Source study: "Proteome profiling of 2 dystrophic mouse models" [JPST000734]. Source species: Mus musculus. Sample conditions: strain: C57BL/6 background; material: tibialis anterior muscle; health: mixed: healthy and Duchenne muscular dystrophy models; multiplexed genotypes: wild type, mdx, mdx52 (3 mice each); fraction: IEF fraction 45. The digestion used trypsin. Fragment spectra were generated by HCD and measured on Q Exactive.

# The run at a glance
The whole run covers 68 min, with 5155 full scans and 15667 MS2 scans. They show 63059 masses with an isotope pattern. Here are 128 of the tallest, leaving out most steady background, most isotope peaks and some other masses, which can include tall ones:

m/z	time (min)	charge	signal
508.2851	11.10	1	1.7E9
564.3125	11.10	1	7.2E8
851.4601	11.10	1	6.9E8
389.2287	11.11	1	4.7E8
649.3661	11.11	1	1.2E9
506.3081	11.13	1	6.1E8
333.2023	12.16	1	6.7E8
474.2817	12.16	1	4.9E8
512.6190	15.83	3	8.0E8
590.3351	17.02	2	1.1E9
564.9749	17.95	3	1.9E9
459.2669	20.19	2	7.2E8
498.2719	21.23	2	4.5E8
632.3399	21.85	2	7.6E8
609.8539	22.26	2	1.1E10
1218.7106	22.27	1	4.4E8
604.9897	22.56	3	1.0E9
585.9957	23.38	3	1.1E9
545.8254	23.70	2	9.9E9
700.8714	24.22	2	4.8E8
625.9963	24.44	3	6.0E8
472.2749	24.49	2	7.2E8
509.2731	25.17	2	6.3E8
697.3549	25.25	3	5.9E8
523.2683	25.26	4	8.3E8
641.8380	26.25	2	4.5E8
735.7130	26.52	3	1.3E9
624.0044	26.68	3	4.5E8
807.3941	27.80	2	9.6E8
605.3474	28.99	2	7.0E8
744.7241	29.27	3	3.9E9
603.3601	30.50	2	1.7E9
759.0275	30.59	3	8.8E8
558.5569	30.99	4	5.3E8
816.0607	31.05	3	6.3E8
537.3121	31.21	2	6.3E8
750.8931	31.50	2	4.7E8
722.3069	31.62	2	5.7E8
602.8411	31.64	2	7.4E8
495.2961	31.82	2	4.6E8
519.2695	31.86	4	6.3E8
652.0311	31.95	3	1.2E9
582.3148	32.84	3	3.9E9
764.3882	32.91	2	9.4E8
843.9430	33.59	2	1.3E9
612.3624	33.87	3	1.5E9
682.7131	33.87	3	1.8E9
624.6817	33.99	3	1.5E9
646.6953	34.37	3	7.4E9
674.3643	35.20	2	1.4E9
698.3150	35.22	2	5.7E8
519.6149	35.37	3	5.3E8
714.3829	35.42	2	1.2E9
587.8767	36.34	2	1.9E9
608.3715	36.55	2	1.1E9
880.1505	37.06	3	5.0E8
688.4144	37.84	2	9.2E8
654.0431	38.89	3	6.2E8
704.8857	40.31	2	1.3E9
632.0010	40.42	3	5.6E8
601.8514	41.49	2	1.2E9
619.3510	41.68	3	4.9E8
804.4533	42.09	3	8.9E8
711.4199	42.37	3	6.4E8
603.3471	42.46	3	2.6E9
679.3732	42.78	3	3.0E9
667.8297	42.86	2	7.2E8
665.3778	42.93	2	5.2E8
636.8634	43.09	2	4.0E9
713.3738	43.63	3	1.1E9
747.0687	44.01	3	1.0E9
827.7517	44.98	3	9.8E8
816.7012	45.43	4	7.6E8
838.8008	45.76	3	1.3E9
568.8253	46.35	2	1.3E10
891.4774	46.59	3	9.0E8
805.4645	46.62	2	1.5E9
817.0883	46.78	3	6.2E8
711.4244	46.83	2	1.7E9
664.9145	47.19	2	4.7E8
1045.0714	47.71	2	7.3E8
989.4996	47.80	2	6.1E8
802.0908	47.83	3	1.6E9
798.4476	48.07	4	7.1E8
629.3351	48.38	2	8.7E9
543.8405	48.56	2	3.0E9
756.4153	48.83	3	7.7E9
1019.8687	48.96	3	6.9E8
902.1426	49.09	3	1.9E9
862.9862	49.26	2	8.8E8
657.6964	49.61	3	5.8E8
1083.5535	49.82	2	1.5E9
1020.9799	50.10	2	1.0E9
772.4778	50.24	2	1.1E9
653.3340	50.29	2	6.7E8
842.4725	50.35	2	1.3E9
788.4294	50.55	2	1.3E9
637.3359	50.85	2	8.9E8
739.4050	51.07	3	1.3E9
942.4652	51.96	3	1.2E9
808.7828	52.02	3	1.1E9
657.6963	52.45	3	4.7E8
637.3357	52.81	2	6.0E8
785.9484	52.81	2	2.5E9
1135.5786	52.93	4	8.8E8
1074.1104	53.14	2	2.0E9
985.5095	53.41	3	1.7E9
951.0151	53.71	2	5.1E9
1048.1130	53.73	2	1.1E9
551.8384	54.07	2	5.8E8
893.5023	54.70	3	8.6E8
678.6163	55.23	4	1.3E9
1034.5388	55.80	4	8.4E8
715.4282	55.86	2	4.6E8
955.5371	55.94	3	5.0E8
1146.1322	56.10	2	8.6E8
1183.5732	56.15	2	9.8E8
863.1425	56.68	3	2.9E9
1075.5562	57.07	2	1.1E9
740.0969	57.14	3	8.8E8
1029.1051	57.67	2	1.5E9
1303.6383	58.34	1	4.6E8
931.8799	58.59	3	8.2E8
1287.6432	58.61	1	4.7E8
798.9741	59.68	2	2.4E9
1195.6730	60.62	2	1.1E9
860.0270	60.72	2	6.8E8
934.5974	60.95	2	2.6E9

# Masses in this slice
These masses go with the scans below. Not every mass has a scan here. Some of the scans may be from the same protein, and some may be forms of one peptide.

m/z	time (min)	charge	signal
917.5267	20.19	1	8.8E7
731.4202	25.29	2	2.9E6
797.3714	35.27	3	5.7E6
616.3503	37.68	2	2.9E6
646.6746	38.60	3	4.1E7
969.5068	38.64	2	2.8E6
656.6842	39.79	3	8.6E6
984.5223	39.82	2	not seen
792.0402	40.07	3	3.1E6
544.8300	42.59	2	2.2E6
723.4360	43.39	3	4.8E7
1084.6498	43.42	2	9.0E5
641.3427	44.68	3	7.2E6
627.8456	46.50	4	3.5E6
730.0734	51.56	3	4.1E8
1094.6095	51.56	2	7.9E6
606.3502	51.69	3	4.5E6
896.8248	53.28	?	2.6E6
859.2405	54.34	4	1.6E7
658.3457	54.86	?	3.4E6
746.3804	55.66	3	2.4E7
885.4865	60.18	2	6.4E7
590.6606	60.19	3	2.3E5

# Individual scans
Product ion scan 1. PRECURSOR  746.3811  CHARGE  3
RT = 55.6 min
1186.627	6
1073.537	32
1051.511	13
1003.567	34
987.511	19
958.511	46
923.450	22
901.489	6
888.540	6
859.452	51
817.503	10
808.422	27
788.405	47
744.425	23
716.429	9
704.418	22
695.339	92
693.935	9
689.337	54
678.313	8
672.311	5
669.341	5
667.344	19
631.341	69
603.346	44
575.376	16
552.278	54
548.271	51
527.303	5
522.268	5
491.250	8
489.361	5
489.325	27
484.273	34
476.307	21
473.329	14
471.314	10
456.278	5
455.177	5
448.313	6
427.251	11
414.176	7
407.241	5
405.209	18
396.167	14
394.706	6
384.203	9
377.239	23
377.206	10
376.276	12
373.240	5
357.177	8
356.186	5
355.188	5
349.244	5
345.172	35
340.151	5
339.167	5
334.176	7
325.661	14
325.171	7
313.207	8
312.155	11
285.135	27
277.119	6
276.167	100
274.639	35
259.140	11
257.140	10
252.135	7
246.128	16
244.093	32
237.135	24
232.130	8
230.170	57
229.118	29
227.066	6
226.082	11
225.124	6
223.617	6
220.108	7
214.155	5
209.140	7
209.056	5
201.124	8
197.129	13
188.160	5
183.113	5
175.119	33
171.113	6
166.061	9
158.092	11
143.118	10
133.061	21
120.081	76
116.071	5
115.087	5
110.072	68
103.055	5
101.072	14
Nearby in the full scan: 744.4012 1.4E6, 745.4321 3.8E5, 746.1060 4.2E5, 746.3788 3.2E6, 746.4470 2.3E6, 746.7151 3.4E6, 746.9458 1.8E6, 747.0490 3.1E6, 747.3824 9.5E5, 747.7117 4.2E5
Proposed sequence: [+229.1629]-M[+15.9949]NGFIDQIDGIVHFETR
Est. probability: 0.99
Source protein: COP9 signalosome complex subunit 4 (Cops4, O88544)
Ions assigned:
y1	175.119
y2	276.167
y3	405.209
y4	552.278
y5	689.337
y5++	345.172
y6	788.405
y6++	394.706
y7	901.489
y8	958.511
y9	1073.537
y10	1186.627
b1	377.206
b2	491.250
b3	548.271
b4	695.339
b5	808.422
b6	923.450
b7	1051.511
y1-NH3	158.092
y2-NH3	259.140
y5-NH3	672.311
b2-CH4SO	427.251
b3-CH4SO	484.273
b4-CH4SO	631.341
b4-NH3	678.313
b5-CH4SO	744.425
b6-CH4SO	859.452
b7-CH4SO	987.511
a4	667.344
GI-CO internal	143.118
GI internal	171.113
ID-CO internal	201.124
VH-CO internal	209.140
ID internal	229.118
VH internal	237.135
DQ internal	244.093
HF-CO internal	257.140
FE internal	277.119
HF internal	285.135
IDQ internal	357.177
VHF internal	384.203
HFE-H2O internal	396.167
GIVH internal	407.241
HFE internal	414.176
immonium Q	101.072
immonium H	110.072
immonium F	120.081
whole tag	230.170

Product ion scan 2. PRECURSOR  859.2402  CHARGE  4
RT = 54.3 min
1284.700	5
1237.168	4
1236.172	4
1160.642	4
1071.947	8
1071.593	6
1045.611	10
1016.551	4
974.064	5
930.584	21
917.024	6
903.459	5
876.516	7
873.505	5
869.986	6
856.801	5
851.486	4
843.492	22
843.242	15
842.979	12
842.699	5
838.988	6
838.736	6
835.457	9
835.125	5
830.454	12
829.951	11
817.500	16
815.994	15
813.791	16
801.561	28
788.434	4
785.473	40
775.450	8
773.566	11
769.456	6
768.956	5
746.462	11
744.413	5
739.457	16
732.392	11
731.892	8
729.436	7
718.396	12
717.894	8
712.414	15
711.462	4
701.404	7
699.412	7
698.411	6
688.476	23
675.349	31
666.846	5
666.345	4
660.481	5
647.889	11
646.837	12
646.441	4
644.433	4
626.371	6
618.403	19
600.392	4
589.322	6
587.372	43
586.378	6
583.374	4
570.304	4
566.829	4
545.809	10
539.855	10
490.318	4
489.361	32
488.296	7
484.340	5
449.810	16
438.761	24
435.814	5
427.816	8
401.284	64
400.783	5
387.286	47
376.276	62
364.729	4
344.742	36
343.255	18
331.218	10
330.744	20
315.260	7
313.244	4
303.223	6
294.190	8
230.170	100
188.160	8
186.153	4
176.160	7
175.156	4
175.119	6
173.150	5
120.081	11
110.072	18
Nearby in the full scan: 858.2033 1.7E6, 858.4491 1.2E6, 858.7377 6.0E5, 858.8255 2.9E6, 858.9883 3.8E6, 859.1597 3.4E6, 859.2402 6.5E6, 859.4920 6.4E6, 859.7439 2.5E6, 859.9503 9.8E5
Proposed sequence: [+229.1629]-TK[+229.1629]LPPM[+15.9949]SEELSDK[+229.1629]IDDLAQEIK[+229.1629] with an M+1 precursor
Est. probability: 0.85
Next best: [+229.1629]-TK[+229.1629]LPP[+15.9949]MSEELSDK[+229.1629]IDDLAQEIK[+229.1629] with an M+1 precursor, probability 0.10
These differ only in where the modification sits.
Source protein: Laminin subunit alpha-2 (Lama2, Q60675)
Ions assigned for the first candidate:
y1	376.276
y2	489.361
y3	618.403
y4	746.462
y5	817.500
y6	930.584
y7	1045.611
y8	1160.642
y10++	815.994
y11++	873.505
y12++	917.024
b1	331.218
b2	688.476
b2++	344.742
b3	801.561
b3++	401.284
b4++	449.810
b9++	744.413
b16+++	835.125
y3-H2O	600.392
y4-NH3	729.436
y4-H2O++	364.729
a1	303.223
a2	660.481
a3	773.566
DK[+229.1629]I internal	586.378
DK[+229.1629]ID internal	701.404
whole tag	230.170
b16+++ isotope	835.457

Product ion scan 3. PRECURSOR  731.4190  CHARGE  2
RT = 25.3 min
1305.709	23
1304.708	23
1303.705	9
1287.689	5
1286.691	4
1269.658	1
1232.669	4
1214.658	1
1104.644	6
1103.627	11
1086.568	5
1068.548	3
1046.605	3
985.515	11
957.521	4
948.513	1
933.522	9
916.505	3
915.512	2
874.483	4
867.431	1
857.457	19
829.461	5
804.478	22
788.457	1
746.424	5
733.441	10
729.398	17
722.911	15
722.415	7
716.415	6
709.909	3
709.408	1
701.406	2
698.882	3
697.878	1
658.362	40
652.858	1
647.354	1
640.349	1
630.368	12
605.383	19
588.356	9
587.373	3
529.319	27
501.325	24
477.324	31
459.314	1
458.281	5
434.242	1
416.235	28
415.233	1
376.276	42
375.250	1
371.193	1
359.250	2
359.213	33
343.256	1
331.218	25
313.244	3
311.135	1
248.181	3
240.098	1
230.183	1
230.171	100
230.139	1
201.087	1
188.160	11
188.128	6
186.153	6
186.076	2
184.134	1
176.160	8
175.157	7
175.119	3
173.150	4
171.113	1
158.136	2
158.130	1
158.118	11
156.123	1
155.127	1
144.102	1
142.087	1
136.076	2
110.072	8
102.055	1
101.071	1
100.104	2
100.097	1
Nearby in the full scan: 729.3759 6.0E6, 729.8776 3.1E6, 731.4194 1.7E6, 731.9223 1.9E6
Proposed sequence: [+229.1629]-EGLEAQQTK[+229.1629]
Est. probability: 0.99
Source protein: Mitochondrial potassium channel (Ccdc51, Q3URS9)
Ions assigned:
y1	376.276
y2	477.324
y3	605.383
y4	733.441
y5	804.478
y6	933.522
y7	1046.605
y8	1103.627
b1	359.213
b2	416.235
b3	529.319
b4	658.362
b5	729.398
b6	857.457
b7	985.515
b8	1086.568
y1-NH3	359.250
y2-H2O	459.314
y3-H2O	587.373
y3-NH3	588.356
y4-NH3	716.415
y6-H2O	915.512
b4-H2O	640.349
b8-H2O	1068.548
a1	331.218
a3	501.325
a4	630.368
a5	701.406
a6	829.461
a7	957.521
prec-H2O++	722.415
prec-NH3++	722.911
GL internal	171.113
EA internal	201.087
GLEA internal	371.193
immonium Q	101.071
immonium E	102.055
whole tag	230.171

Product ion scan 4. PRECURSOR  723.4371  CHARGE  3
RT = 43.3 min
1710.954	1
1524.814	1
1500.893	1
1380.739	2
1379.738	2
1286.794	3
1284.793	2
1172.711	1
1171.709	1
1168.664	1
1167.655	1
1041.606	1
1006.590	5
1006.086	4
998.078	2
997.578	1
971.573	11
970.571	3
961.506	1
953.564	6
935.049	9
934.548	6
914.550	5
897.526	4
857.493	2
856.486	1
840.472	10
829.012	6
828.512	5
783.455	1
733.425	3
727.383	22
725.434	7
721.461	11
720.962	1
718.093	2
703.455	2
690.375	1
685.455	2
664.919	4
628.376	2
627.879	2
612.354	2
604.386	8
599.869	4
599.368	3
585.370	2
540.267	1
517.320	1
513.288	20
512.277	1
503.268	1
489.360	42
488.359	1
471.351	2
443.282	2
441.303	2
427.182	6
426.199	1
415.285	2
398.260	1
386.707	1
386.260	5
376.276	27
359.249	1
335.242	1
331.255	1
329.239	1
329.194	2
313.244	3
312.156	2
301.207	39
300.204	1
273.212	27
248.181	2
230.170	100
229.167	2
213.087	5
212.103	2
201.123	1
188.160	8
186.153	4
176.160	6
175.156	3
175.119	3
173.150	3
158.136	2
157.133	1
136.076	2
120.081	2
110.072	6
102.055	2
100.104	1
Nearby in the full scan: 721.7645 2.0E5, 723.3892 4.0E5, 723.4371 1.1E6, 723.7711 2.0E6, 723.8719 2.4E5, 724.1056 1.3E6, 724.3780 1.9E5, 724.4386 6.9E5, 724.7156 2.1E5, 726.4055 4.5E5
Proposed sequence: [+229.1629]-APDVDIK[+229.1629]GPNVDIK[+229.1629]
Est. probability: 0.99
Source protein: AHNAK nucleoprotein (Ahnak, E9Q616)
Ions assigned:
y1	376.276
y2	489.360
y3	604.386
y4	703.455
y6	914.550
y7	971.573
y8++	664.919
y9++	721.461
y11++	828.512
y13++	934.548
b1	301.207
b2	398.260
b3	513.288
b4	612.354
b5	727.383
b6	840.472
b7++	599.368
b8++	627.879
b10++	733.425
y1-NH3	359.249
y2-H2O	471.351
y6-NH3	897.526
y7-H2O	953.564
a1	273.212
PN internal	212.103
PD internal	213.087
PDV internal	312.156
K[+229.1629]G internal	415.285
PNVD internal	426.199
PDVD internal	427.182
PDVDI internal	540.267
whole tag	230.170
b7++ isotope	599.869
b8++ isotope	628.376
y11++ isotope	829.012
y13++ isotope	935.049

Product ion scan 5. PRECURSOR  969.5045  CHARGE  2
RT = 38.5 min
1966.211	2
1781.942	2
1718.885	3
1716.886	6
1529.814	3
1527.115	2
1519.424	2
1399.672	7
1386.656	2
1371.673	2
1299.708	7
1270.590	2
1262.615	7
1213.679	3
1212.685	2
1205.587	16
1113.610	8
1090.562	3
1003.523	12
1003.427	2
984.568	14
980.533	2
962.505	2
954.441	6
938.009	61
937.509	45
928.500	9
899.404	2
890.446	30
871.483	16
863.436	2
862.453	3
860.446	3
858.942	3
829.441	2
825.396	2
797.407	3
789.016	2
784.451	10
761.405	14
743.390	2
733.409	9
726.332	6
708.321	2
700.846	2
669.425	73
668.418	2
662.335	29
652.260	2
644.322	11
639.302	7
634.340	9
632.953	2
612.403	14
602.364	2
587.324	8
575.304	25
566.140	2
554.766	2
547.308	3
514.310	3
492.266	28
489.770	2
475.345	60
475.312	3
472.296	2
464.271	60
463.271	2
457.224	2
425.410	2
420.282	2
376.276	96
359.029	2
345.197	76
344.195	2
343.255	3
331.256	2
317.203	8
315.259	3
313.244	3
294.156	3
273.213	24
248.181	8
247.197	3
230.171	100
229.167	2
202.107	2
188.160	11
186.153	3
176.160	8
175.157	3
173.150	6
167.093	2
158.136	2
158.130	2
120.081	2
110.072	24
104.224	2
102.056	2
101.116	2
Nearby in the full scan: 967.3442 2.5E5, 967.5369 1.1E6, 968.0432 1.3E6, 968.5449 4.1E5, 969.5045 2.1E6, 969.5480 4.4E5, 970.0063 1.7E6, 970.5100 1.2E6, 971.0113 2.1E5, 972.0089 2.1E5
Proposed sequence: [+229.1629]-DFM[+15.9949]SVELSDGHVK[+229.1629]
Est. probability: 0.99
Source protein: Laminin subunit alpha-2 (Lama2, Q60675)
Ions assigned:
y1	376.276
y2	475.345
y3	612.403
y4	669.425
y5	784.451
y6	871.483
y7	984.568
y8	1113.610
y9	1212.685
y10	1299.708
y12++	797.407
b1	345.197
b2	492.266
b3	639.302
b4	726.332
b5	825.396
b6	954.441
y12-CH4SO	1529.814
b3-CH4SO	575.304
b4-CH4SO	662.335
b4-H2O	708.321
b5-CH4SO	761.405
b6-CH4SO	890.446
b8-CH4SO	1090.562
b9-CH4SO	1205.587
b10-CH4SO	1262.615
b11-CH4SO	1399.672
a1	317.203
a2	464.271
prec-CH4SO++	937.509
GHV internal	294.156
immonium E	102.056
immonium H	110.072
immonium F	120.081
whole tag	230.171
prec-CH4SO++ isotope	938.009
y9 isotope	1213.679

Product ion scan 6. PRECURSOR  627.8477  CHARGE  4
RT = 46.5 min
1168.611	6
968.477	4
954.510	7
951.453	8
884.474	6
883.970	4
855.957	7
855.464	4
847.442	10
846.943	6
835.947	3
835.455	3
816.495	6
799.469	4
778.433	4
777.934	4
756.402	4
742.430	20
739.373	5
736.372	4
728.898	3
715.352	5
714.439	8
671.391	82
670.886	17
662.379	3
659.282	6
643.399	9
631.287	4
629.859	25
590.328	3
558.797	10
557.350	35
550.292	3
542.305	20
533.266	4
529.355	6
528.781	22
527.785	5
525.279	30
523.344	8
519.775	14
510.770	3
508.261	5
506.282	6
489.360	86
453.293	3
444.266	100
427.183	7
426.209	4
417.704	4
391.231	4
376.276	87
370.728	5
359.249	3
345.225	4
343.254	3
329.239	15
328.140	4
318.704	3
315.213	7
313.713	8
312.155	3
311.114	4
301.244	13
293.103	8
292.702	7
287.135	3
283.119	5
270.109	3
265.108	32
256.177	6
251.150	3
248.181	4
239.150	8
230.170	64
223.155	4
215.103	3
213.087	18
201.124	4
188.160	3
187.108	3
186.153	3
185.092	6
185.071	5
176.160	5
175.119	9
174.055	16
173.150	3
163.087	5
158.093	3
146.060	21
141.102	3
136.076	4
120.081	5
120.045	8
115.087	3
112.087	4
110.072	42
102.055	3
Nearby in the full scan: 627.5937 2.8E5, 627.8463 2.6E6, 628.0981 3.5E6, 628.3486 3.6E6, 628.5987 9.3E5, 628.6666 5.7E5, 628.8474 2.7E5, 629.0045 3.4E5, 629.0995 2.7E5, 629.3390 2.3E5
Proposed sequence: [+229.1629]-VDINAPDVDVRGPDW[+3.9949]HLK[+229.1629]
Est. probability: 0.90
Source protein: AHNAK nucleoprotein (Ahnak, E9Q616)
Ions assigned:
y1	376.276
y2	489.360
y3++	313.713
y4	816.495
y9++	670.886
y11++	777.934
y12++	835.455
y13++	883.970
b1	329.239
b2	444.266
b3	557.350
b4	671.391
b5	742.430
b7	954.510
b9	1168.611
b14++	846.943
y1-NH3	359.249
y4-NH3	799.469
y6-NH3++	506.282
y9-NH3++	662.379
a1	301.244
a3	529.355
a4	643.399
a5	714.439
PD-CO internal	185.092
DV-CO internal	187.108
PD internal	213.087
DV internal	215.103
HL-CO internal	223.155
HL internal	251.150
VR internal	256.177
GPD internal	270.109
PDV internal	312.155
W[+3.9949]H internal	328.140
RGPD internal	426.209
PDVD internal	427.183
immonium H	110.072
immonium R-NH3	112.087
whole tag	230.170
y11++ isotope	778.433
b14++ isotope	847.442
y13++ isotope	884.474

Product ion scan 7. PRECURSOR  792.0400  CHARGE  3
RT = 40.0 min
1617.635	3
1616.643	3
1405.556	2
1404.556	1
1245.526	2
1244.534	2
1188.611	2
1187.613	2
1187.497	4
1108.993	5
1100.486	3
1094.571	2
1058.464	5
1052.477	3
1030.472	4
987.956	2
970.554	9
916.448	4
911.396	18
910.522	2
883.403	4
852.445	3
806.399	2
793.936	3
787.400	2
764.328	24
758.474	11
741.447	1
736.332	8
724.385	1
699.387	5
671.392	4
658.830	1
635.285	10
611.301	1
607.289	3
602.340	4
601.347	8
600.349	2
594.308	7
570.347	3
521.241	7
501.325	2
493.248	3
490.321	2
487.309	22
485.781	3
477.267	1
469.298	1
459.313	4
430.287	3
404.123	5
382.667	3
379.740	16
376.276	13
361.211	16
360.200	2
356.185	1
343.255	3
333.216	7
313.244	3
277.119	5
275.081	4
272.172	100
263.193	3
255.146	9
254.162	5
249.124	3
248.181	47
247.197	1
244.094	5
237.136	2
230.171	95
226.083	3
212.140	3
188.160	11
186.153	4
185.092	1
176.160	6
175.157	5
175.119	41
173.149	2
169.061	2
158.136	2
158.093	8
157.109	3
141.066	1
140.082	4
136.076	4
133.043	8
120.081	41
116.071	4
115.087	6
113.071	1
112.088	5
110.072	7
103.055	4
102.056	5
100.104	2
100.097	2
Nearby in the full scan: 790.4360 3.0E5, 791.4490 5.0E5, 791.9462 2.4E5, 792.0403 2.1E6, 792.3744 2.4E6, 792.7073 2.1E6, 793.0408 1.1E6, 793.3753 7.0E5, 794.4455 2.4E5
Proposed sequence: [+229.1629]-MC[+57.0215]NEFFEGC[+57.0215]PDK[+229.1629]EPR
Est. probability: 0.99
Source protein: Protein S100-A4 (S100a4, P07091)
Ions assigned:
y1	175.119
y2	272.172
y4	758.474
y4++	379.740
y6	970.554
y6++	485.781
y8	1187.613
y8++	594.308
y9++	658.830
b1	361.211
b2	521.241
b3	635.285
b4	764.328
b5	911.396
b6	1058.464
b8	1244.534
b9	1404.556
b11	1616.643
y1-H2O	157.109
y1-NH3	158.093
y2-H2O	254.162
y2-NH3	255.146
y4-NH3	741.447
y6-NH3++	477.267
a1	333.216
a2	493.248
a3	607.289
a4	736.332
a5	883.403
a6	1030.472
NE-H2O internal	226.083
NE internal	244.094
EF-CO internal	249.124
C[+57.0215]N internal	275.081
EF internal	277.119
C[+57.0215]NE internal	404.123
K[+229.1629]E-CO internal	459.313
K[+229.1629]E-H2O internal	469.298
K[+229.1629]E internal	487.309
PDK[+229.1629] internal	570.347
DK[+229.1629]E internal	602.340
PDK[+229.1629]E internal	699.387
immonium E	102.056
immonium R-NH3	112.088
immonium F	120.081
immonium C(cam)	133.043
whole tag	230.171
y8 isotope	1188.611
b8 isotope	1245.526
b11 isotope	1617.635

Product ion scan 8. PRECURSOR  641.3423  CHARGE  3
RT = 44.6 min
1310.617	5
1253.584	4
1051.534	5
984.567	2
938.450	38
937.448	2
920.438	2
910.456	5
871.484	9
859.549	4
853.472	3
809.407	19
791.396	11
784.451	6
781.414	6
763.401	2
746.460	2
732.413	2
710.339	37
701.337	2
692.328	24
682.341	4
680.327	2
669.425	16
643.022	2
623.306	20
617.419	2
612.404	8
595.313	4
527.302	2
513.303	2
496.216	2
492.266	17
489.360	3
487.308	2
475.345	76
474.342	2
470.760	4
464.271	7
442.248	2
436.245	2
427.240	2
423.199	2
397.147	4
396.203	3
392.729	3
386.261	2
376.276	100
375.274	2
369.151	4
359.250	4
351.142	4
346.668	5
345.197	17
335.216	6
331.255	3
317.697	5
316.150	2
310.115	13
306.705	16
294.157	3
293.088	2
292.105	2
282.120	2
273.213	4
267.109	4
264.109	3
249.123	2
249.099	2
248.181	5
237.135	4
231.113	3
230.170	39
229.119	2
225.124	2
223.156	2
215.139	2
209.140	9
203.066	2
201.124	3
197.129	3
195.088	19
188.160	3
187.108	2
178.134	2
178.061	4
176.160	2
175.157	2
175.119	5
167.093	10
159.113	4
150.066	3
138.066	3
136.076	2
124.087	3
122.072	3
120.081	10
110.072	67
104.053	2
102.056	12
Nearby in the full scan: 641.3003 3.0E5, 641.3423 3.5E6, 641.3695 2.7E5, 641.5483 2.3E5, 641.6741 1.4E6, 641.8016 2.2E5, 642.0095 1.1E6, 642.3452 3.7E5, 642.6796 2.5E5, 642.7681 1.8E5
Relative to scan 5, the neutral mass is about 15.99 Da lighter. The peaks in common include that scan's b2, y1, y2, y3, y4, y5, y6 and y7. Shifted by that mass: scan 5's b3 to 623.306, b4 to 710.339, b5 to 809.407, b6 to 938.450.
Proposed sequence: [+229.1629]-DFMSVELSDGHVK[+229.1629]
Est. probability: 0.99
Source protein: Laminin subunit alpha-2 (Lama2, Q60675)
Ions assigned:
y1	376.276
y2	475.345
y3	612.404
y3++	306.705
y4	669.425
y4++	335.216
y5	784.451
y5++	392.729
y6	871.484
y6++	436.245
y7	984.567
b1	345.197
b2	492.266
b3	623.306
b4	710.339
b5	809.407
b6	938.450
b7	1051.534
b9	1253.584
b10	1310.617
y1-NH3	359.250
y6-H2O	853.472
y6-H2O++	427.240
b4-H2O	692.328
b5-H2O	791.396
b6-H2O	920.438
a2	464.271
a3	595.313
a4	682.341
a5	781.414
a6	910.456
SV-CO internal	159.113
GH-CO internal	167.093
SV internal	187.108
GH internal	195.088
LS internal	201.124
SD internal	203.066
HV-CO internal	209.140
VE internal	229.119
HV internal	237.135
GHV internal	294.157
DGH internal	310.115
SVE internal	316.150
SDGH internal	397.147
immonium E	102.056
immonium M	104.053
immonium H	110.072
immonium F	120.081
whole tag	230.170

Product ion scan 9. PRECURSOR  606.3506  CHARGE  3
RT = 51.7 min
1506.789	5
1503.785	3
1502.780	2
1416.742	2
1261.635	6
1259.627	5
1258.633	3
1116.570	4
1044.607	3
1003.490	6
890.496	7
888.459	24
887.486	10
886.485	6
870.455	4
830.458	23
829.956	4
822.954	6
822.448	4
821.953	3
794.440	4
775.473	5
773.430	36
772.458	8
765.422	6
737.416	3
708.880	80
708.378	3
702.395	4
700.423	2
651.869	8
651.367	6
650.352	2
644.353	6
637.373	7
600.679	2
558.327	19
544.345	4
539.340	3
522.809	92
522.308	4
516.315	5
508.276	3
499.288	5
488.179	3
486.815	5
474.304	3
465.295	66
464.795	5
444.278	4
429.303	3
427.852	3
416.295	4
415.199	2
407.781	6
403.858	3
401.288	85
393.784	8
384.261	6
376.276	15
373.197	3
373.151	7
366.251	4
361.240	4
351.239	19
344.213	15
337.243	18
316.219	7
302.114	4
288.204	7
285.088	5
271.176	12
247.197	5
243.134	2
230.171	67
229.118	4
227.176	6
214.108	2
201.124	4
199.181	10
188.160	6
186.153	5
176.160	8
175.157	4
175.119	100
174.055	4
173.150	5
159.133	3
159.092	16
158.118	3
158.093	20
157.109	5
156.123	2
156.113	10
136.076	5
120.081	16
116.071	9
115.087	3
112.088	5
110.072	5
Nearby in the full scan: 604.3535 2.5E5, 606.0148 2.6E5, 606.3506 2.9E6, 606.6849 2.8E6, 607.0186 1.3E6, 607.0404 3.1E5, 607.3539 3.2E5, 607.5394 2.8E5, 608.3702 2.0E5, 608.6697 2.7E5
Proposed sequence: [+229.1629]-NK[+229.1629]LDDAWDLLR
Est. probability: 0.99
Source protein: Laminin subunit alpha-2 (Lama2, Q60675)
Ions assigned:
y1	175.119
y2	288.204
y3	401.288
y4	516.315
y5	702.395
y6	773.430
y7	888.459
y8	1003.490
y9	1116.570
y10++	737.416
b1	344.213
b2++	351.239
b3++	407.781
b4++	465.295
b5	1044.607
b5++	522.809
b6++	558.327
b7++	651.367
b8	1416.742
b8++	708.880
b9++	765.422
y1-H2O	157.109
y1-NH3	158.093
y2-NH3	271.176
y3-NH3	384.261
y4-NH3	499.288
y7-H2O	870.455
a1	316.219
prec-NH3+++	600.679
LL-CO internal	199.181
LD-CO internal	201.124
LL internal	227.176
LD internal	229.118
WD internal	302.114
DAW internal	373.151
WDL internal	415.199
DDAW internal	488.179
immonium R-NH3	112.088
immonium W	159.092
whole tag	230.171
b7++ isotope	651.869

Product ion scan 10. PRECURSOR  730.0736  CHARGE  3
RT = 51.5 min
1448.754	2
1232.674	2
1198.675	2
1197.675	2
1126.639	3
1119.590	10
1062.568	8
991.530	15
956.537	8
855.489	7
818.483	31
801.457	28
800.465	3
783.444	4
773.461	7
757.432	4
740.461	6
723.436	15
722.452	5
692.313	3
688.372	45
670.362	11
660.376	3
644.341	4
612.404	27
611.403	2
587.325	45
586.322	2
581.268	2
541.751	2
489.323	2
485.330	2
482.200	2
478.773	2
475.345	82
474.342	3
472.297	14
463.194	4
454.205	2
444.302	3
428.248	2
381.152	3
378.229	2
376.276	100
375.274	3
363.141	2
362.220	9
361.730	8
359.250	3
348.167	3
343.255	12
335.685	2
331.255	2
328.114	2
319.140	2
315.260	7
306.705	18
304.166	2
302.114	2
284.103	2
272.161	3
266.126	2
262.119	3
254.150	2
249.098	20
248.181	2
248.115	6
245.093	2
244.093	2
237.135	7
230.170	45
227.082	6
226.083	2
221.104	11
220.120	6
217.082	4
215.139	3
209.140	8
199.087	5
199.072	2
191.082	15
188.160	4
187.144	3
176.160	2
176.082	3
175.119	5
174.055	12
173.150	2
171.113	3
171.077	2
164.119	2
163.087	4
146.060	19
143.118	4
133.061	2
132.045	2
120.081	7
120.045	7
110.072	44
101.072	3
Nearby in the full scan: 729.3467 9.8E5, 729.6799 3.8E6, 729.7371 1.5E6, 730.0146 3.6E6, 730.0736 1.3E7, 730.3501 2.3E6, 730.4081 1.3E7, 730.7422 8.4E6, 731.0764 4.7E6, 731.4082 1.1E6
Proposed sequence: [+229.1629]-LEDTLW[+3.9949]AGLTDQHVK[+229.1629]
Est. probability: 0.90
Source protein: 3-ketoacyl-CoA thiolase, mitochondrial (Acaa2, Q8BWT1)
Ions assigned:
y1	376.276
y2	475.345
y3	612.404
y3++	306.705
y4	740.461
y5	855.489
y5++	428.248
y6	956.537
y6++	478.773
y8	1126.639
y9	1197.675
b1	343.255
b2	472.297
b3	587.325
b4	688.372
b5	801.457
b6	991.530
b7	1062.568
b8	1119.590
b9	1232.674
b11	1448.754
y1-NH3	359.250
y4-H2O	722.452
y4-NH3	723.436
y4-NH3++	362.220
b4-H2O	670.362
b5-H2O	783.444
a1	315.260
a2	444.302
a4	660.376
a5	773.461
GL-CO internal	143.118
GL internal	171.113
TL-CO internal	187.144
DT-H2O internal	199.072
HV-CO internal	209.140
TL internal	215.139
DT internal	217.082
HV internal	237.135
DQ internal	244.093
GLT-H2O internal	254.150
W[+3.9949]A internal	262.119
QH internal	266.126
GLT internal	272.161
LW[+3.9949] internal	304.166
W[+3.9949]AG internal	319.140
DQH internal	381.152
TDQH internal	482.200
immonium Q	101.072
immonium H	110.072
whole tag	230.170
y9 isotope	1198.675

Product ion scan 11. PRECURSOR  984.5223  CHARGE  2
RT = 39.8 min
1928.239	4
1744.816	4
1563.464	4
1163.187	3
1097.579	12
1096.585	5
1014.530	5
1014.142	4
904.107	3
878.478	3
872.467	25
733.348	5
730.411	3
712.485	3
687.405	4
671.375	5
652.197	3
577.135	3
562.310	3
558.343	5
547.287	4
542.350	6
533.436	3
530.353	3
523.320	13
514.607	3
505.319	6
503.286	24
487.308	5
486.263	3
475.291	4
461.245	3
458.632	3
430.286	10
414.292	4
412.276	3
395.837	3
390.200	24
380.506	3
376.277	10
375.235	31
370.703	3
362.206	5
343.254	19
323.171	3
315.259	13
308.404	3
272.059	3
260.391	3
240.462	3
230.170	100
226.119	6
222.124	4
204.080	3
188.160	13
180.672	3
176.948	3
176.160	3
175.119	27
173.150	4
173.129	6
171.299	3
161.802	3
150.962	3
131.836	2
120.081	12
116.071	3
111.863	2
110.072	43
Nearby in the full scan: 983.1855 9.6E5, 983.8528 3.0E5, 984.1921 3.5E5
Proposed sequence: [+229.1629]-LSGAQADLHIGEGDSIR
Est. probability: 0.99
Source protein: Persulfide dioxygenase ETHE1, mitochondrial (Ethe1, Q9DCM0)
Ions assigned:
y1	175.119
y3	375.235
y5	547.287
y7	733.348
b1	343.254
b2	430.286
b3	487.308
b4	558.343
b7	872.467
b2-H2O	412.276
a1	315.259
a4	530.353
immonium H	110.072
whole tag	230.170

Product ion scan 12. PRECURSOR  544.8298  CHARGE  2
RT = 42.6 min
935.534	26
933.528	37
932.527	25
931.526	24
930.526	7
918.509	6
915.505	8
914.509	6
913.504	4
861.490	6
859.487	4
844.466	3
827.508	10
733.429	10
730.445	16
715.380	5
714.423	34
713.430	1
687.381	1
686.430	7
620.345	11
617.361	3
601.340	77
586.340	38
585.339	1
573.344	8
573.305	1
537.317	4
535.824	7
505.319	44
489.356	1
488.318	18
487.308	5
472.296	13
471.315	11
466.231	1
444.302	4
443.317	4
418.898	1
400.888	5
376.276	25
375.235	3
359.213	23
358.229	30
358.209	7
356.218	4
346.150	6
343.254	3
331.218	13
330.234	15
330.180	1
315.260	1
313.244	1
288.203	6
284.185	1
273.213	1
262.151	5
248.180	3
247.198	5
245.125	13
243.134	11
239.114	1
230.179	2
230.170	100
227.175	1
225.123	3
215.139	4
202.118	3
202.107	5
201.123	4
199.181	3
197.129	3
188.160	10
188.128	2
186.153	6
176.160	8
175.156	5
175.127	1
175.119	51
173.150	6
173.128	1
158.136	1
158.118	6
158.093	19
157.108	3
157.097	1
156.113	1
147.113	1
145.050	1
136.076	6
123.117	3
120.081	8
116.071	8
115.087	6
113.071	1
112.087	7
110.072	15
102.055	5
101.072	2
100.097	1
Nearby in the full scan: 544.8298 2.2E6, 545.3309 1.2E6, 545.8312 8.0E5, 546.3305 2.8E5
Proposed sequence: [+229.1629]-ELEILSR
Est. probability: 0.95
Source protein: WD repeat and coiled-coil-containing protein (Wdcp, Q6NV72)
Ions assigned:
y1	175.119
y2	262.151
y3	375.235
y4	488.318
y5	617.361
y6	730.445
b1	359.213
b2	472.296
b3	601.340
b4	714.423
b5	827.508
y1-H2O	157.108
y1-NH3	158.093
y2-NH3	245.125
y3-NH3	358.209
a1	331.218
a2	444.302
a3	573.344
a4	686.430
prec-H2O++	535.824
LEI internal	356.218
immonium E	102.055
immonium R-NH3	112.087
whole tag	230.170

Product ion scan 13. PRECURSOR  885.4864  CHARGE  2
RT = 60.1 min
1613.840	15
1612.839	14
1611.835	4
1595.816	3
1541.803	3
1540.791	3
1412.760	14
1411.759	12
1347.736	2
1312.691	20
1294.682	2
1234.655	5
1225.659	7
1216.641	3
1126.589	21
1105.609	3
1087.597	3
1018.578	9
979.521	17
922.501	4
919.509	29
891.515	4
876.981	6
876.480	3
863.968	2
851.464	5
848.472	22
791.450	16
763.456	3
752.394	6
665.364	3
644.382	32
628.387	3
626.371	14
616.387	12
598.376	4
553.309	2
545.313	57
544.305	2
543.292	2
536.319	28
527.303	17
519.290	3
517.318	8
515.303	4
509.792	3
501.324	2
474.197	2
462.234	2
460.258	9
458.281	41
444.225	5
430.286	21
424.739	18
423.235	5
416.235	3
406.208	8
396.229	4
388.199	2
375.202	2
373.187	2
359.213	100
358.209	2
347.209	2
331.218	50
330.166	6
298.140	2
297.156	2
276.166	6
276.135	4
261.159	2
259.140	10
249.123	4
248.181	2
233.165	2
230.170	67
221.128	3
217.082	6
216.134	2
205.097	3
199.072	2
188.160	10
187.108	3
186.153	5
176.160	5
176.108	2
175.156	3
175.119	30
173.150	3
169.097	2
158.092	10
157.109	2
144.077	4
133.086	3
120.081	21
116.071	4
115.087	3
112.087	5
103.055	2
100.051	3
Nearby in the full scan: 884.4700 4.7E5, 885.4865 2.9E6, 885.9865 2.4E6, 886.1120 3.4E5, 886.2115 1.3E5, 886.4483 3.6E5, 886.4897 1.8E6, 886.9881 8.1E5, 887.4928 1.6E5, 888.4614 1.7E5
Proposed sequence: [+229.1629]-EVSVFGAVSELFTR
Est. probability: 0.99
Source protein: Hydroxymethylglutaryl-CoA lyase, mitochondrial (Hmgcl, P38060)
Ions assigned:
y1	175.119
y2	276.166
y3	423.235
y4	536.319
y5	665.364
y6	752.394
y7	851.464
y8	922.501
y9	979.521
y10	1126.589
y11	1225.659
y12	1312.691
y13	1411.759
b1	359.213
b2	458.281
b3	545.313
b4	644.382
b5	791.450
b6	848.472
b7	919.509
b8	1018.578
b9	1105.609
b10	1234.655
b11	1347.736
y1-H2O	157.109
y1-NH3	158.092
y2-NH3	259.140
y3-NH3	406.208
y4-NH3	519.290
y12-H2O	1294.682
b3-H2O	527.303
b4-H2O	626.371
b9-H2O	1087.597
b10-H2O	1216.641
a1	331.218
a2	430.286
a3	517.318
a4	616.387
a5	763.456
a7	891.515
prec-H2O++	876.480
VS-H2O internal	169.097
VS internal	187.108
SE-H2O internal	199.072
FG internal	205.097
SE internal	217.082
FT-CO internal	221.128
LF-CO internal	233.165
FT internal	249.123
LF internal	261.159
FGA internal	276.135
SEL internal	330.166
VFGA internal	375.202
immonium R-NH3	112.087
immonium F	120.081
whole tag	230.170
y13 isotope	1412.760

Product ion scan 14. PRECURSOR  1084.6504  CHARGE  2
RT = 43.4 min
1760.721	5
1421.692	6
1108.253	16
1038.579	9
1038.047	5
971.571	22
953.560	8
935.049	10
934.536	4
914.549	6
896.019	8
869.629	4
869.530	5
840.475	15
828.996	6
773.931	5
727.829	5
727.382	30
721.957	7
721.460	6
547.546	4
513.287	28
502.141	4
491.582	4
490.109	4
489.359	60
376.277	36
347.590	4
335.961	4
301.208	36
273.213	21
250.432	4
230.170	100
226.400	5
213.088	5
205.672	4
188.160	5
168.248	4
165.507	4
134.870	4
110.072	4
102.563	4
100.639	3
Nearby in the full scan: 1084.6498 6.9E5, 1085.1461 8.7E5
Same neutral mass as scan 4, in a different charge state and at about the same time. Recurring here: scan 4's b1, b3, b5, y1, y2, y6, y7 and y9++.
Proposed sequence: [+229.1629]-APDVDIK[+229.1629]GPNVDIK[+229.1629]
Est. probability: 0.99
Source protein: AHNAK nucleoprotein (Ahnak, E9Q616)
Ions assigned:
y1	376.277
y2	489.359
y6	914.549
y7	971.571
y9++	721.460
b1	301.208
b3	513.287
b5	727.382
y7-H2O	953.560
a1	273.213
PD internal	213.088
whole tag	230.170
y9++ isotope	721.957

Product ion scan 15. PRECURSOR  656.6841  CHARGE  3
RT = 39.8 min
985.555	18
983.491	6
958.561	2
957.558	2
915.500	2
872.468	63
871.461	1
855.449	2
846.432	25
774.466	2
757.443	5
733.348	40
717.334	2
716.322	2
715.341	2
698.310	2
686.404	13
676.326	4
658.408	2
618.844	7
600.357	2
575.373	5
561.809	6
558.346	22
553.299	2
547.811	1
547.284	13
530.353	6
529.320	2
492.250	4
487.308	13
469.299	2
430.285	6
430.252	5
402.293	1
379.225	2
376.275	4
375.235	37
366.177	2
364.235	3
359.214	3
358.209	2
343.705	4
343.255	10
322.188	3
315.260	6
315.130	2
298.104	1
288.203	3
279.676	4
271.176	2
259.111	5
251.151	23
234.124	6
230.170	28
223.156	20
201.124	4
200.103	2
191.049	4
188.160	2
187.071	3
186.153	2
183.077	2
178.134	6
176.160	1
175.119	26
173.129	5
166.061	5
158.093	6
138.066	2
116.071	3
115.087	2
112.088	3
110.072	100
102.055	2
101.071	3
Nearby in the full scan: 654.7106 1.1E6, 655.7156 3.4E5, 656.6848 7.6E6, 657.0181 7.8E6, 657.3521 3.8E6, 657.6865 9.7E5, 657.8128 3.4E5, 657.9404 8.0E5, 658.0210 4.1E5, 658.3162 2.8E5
The same neutral mass as scan 11, at another charge and at about the same time. Shared peaks include that scan's b2, b3, b4, b7, y1, y3, y5 and y7.
Proposed sequence: [+229.1629]-LSGAQADLHIGEGDSIR
Est. probability: 0.99
Source protein: Persulfide dioxygenase ETHE1, mitochondrial (Ethe1, Q9DCM0)
Ions assigned:
y1	175.119
y2	288.203
y3	375.235
y5	547.284
y6	676.326
y7	733.348
y8	846.432
y9	983.491
y9++	492.250
b1	343.255
b2	430.285
b3	487.308
b4	558.346
b5	686.404
b6	757.443
b7	872.468
b8	985.555
b9++	561.809
y1-NH3	158.093
y2-NH3	271.176
y3-NH3	358.209
y7-H2O	715.341
y7-NH3	716.322
b3-H2O	469.299
b7-NH3	855.449
b9-NH3++	553.299
a1	315.260
a2	402.293
a4	530.353
a5	658.408
a8	957.558
SI-CO internal	173.129
AD internal	187.071
AQ internal	200.103
SI internal	201.124
LH-CO internal	223.156
LH internal	251.151
QAD internal	315.130
LHI internal	364.235
DLH internal	366.177
immonium Q	101.071
immonium E	102.055
immonium H	110.072
immonium R-NH3	112.088
whole tag	230.170
a8 isotope	958.561

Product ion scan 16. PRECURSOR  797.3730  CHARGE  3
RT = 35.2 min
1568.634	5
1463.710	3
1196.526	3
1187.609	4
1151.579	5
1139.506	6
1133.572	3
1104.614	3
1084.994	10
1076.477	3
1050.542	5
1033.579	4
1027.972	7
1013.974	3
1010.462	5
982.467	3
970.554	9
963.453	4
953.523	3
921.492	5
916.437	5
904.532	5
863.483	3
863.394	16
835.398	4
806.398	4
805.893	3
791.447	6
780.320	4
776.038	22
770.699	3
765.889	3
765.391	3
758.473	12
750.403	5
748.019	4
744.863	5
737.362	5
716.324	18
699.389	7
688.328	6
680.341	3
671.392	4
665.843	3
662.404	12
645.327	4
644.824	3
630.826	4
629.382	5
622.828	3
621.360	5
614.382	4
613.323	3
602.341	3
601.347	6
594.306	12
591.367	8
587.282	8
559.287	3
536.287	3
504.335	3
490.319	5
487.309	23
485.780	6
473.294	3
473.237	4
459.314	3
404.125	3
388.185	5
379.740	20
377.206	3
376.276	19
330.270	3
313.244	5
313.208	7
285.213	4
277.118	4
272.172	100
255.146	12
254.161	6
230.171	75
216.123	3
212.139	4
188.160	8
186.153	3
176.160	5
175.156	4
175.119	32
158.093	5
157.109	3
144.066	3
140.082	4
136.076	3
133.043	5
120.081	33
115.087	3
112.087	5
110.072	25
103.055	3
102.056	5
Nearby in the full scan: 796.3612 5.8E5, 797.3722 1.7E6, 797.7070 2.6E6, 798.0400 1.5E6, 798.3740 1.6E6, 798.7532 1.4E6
Against scan 7, the neutral mass is about 16.00 Da heavier. Shared peaks include scan 7's y1, y2, y4, y4++, y6, y6++, y8 and y8++. Moved by the same mass: that scan's b1 to 377.206, b4 to 780.320.
Proposed sequence: [+229.1629]-M[+15.9949]C[+57.0215]NEFFEGC[+57.0215]PDK[+229.1629]EPR
Est. probability: 0.99
Source protein: Protein S100-A4 (S100a4, P07091)
Ions assigned:
y1	175.119
y2	272.172
y4	758.473
y4++	379.740
y6	970.554
y6++	485.780
y8	1187.609
y8++	594.306
y10	1463.710
y11++	805.893
b1	377.206
b4	780.320
y1-H2O	157.109
y1-NH3	158.093
y2-H2O	254.161
y2-NH3	255.146
y6-NH3	953.523
b2-CH4SO	473.237
b3-CH4SO	587.282
b4-CH4SO	716.324
b5-CH4SO	863.394
b6-CH4SO	1010.462
b7-CH4SO	1139.506
b8-CH4SO	1196.526
b11-CH4SO	1568.634
prec-CH4SO+++	776.038
C[+57.0215]NE internal	404.125
PDK[+229.1629]E internal	699.389
immonium E	102.056
immonium R-NH3	112.087
immonium F	120.081
immonium C(cam)	133.043
whole tag	230.171
y11++ isotope	806.398

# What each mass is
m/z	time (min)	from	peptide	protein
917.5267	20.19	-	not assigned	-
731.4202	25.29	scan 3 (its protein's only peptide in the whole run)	[+229.1629]-EGLEAQQTK[+229.1629]	Ccdc51 (rests on one peptide)
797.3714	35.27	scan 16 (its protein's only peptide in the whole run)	[+229.1629]-M[+15.9949]C[+57.0215]NEFFEGC[+57.0215]PDK[+229.1629]EPR	S100a4 (rests on one peptide)
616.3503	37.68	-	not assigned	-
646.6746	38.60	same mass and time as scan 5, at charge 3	[+229.1629]-DFM[+15.9949]SVELSDGHVK[+229.1629]	Lama2
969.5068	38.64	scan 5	[+229.1629]-DFM[+15.9949]SVELSDGHVK[+229.1629]	Lama2
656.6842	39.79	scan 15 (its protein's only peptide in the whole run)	[+229.1629]-LSGAQADLHIGEGDSIR	Ethe1 (rests on one peptide)
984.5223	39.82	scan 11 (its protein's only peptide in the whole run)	[+229.1629]-LSGAQADLHIGEGDSIR	Ethe1 (rests on one peptide)
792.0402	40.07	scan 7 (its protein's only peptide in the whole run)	[+229.1629]-MC[+57.0215]NEFFEGC[+57.0215]PDK[+229.1629]EPR	S100a4 (rests on one peptide)
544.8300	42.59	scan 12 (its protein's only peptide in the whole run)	[+229.1629]-ELEILSR	Wdcp (rests on one peptide)
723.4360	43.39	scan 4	[+229.1629]-APDVDIK[+229.1629]GPNVDIK[+229.1629]	Ahnak
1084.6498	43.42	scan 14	[+229.1629]-APDVDIK[+229.1629]GPNVDIK[+229.1629]	Ahnak
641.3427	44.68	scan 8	[+229.1629]-DFMSVELSDGHVK[+229.1629]	Lama2
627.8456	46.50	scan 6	[+229.1629]-VDINAPDVDVRGPDW[+3.9949]HLK[+229.1629]	Ahnak
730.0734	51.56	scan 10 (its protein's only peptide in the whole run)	[+229.1629]-LEDTLW[+3.9949]AGLTDQHVK[+229.1629]	Acaa2 (rests on one peptide)
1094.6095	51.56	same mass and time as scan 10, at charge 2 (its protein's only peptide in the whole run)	[+229.1629]-LEDTLW[+3.9949]AGLTDQHVK[+229.1629]	Acaa2 (rests on one peptide)
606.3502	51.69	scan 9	[+229.1629]-NK[+229.1629]LDDAWDLLR	Lama2
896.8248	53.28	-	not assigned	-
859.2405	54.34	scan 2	[+229.1629]-TK[+229.1629]LPPM[+15.9949]SEELSDK[+229.1629]IDDLAQEIK[+229.1629] with an M+1 precursor (site uncertain)	Lama2
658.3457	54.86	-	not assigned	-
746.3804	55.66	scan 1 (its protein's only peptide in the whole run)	[+229.1629]-M[+15.9949]NGFIDQIDGIVHFETR	Cops4 (rests on one peptide)
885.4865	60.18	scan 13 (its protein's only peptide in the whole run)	[+229.1629]-EVSVFGAVSELFTR	Hmgcl (rests on one peptide)
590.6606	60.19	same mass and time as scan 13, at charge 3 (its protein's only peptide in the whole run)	[+229.1629]-EVSVFGAVSELFTR	Hmgcl (rests on one peptide)

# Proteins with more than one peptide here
- Scans 2, 5, 8 and 9: 3 peptides of Laminin subunit alpha-2 (Lama2, Q60675). These scans cover residues 1777-1787, 1857-1878 and 2383-2395 of its 3118 residues.
- Scans 4, 6 and 14: 2 peptides of AHNAK nucleoprotein (Ahnak, E9Q616). These scans cover residues 1097-1110 and 1806-1823 of its 5656 residues.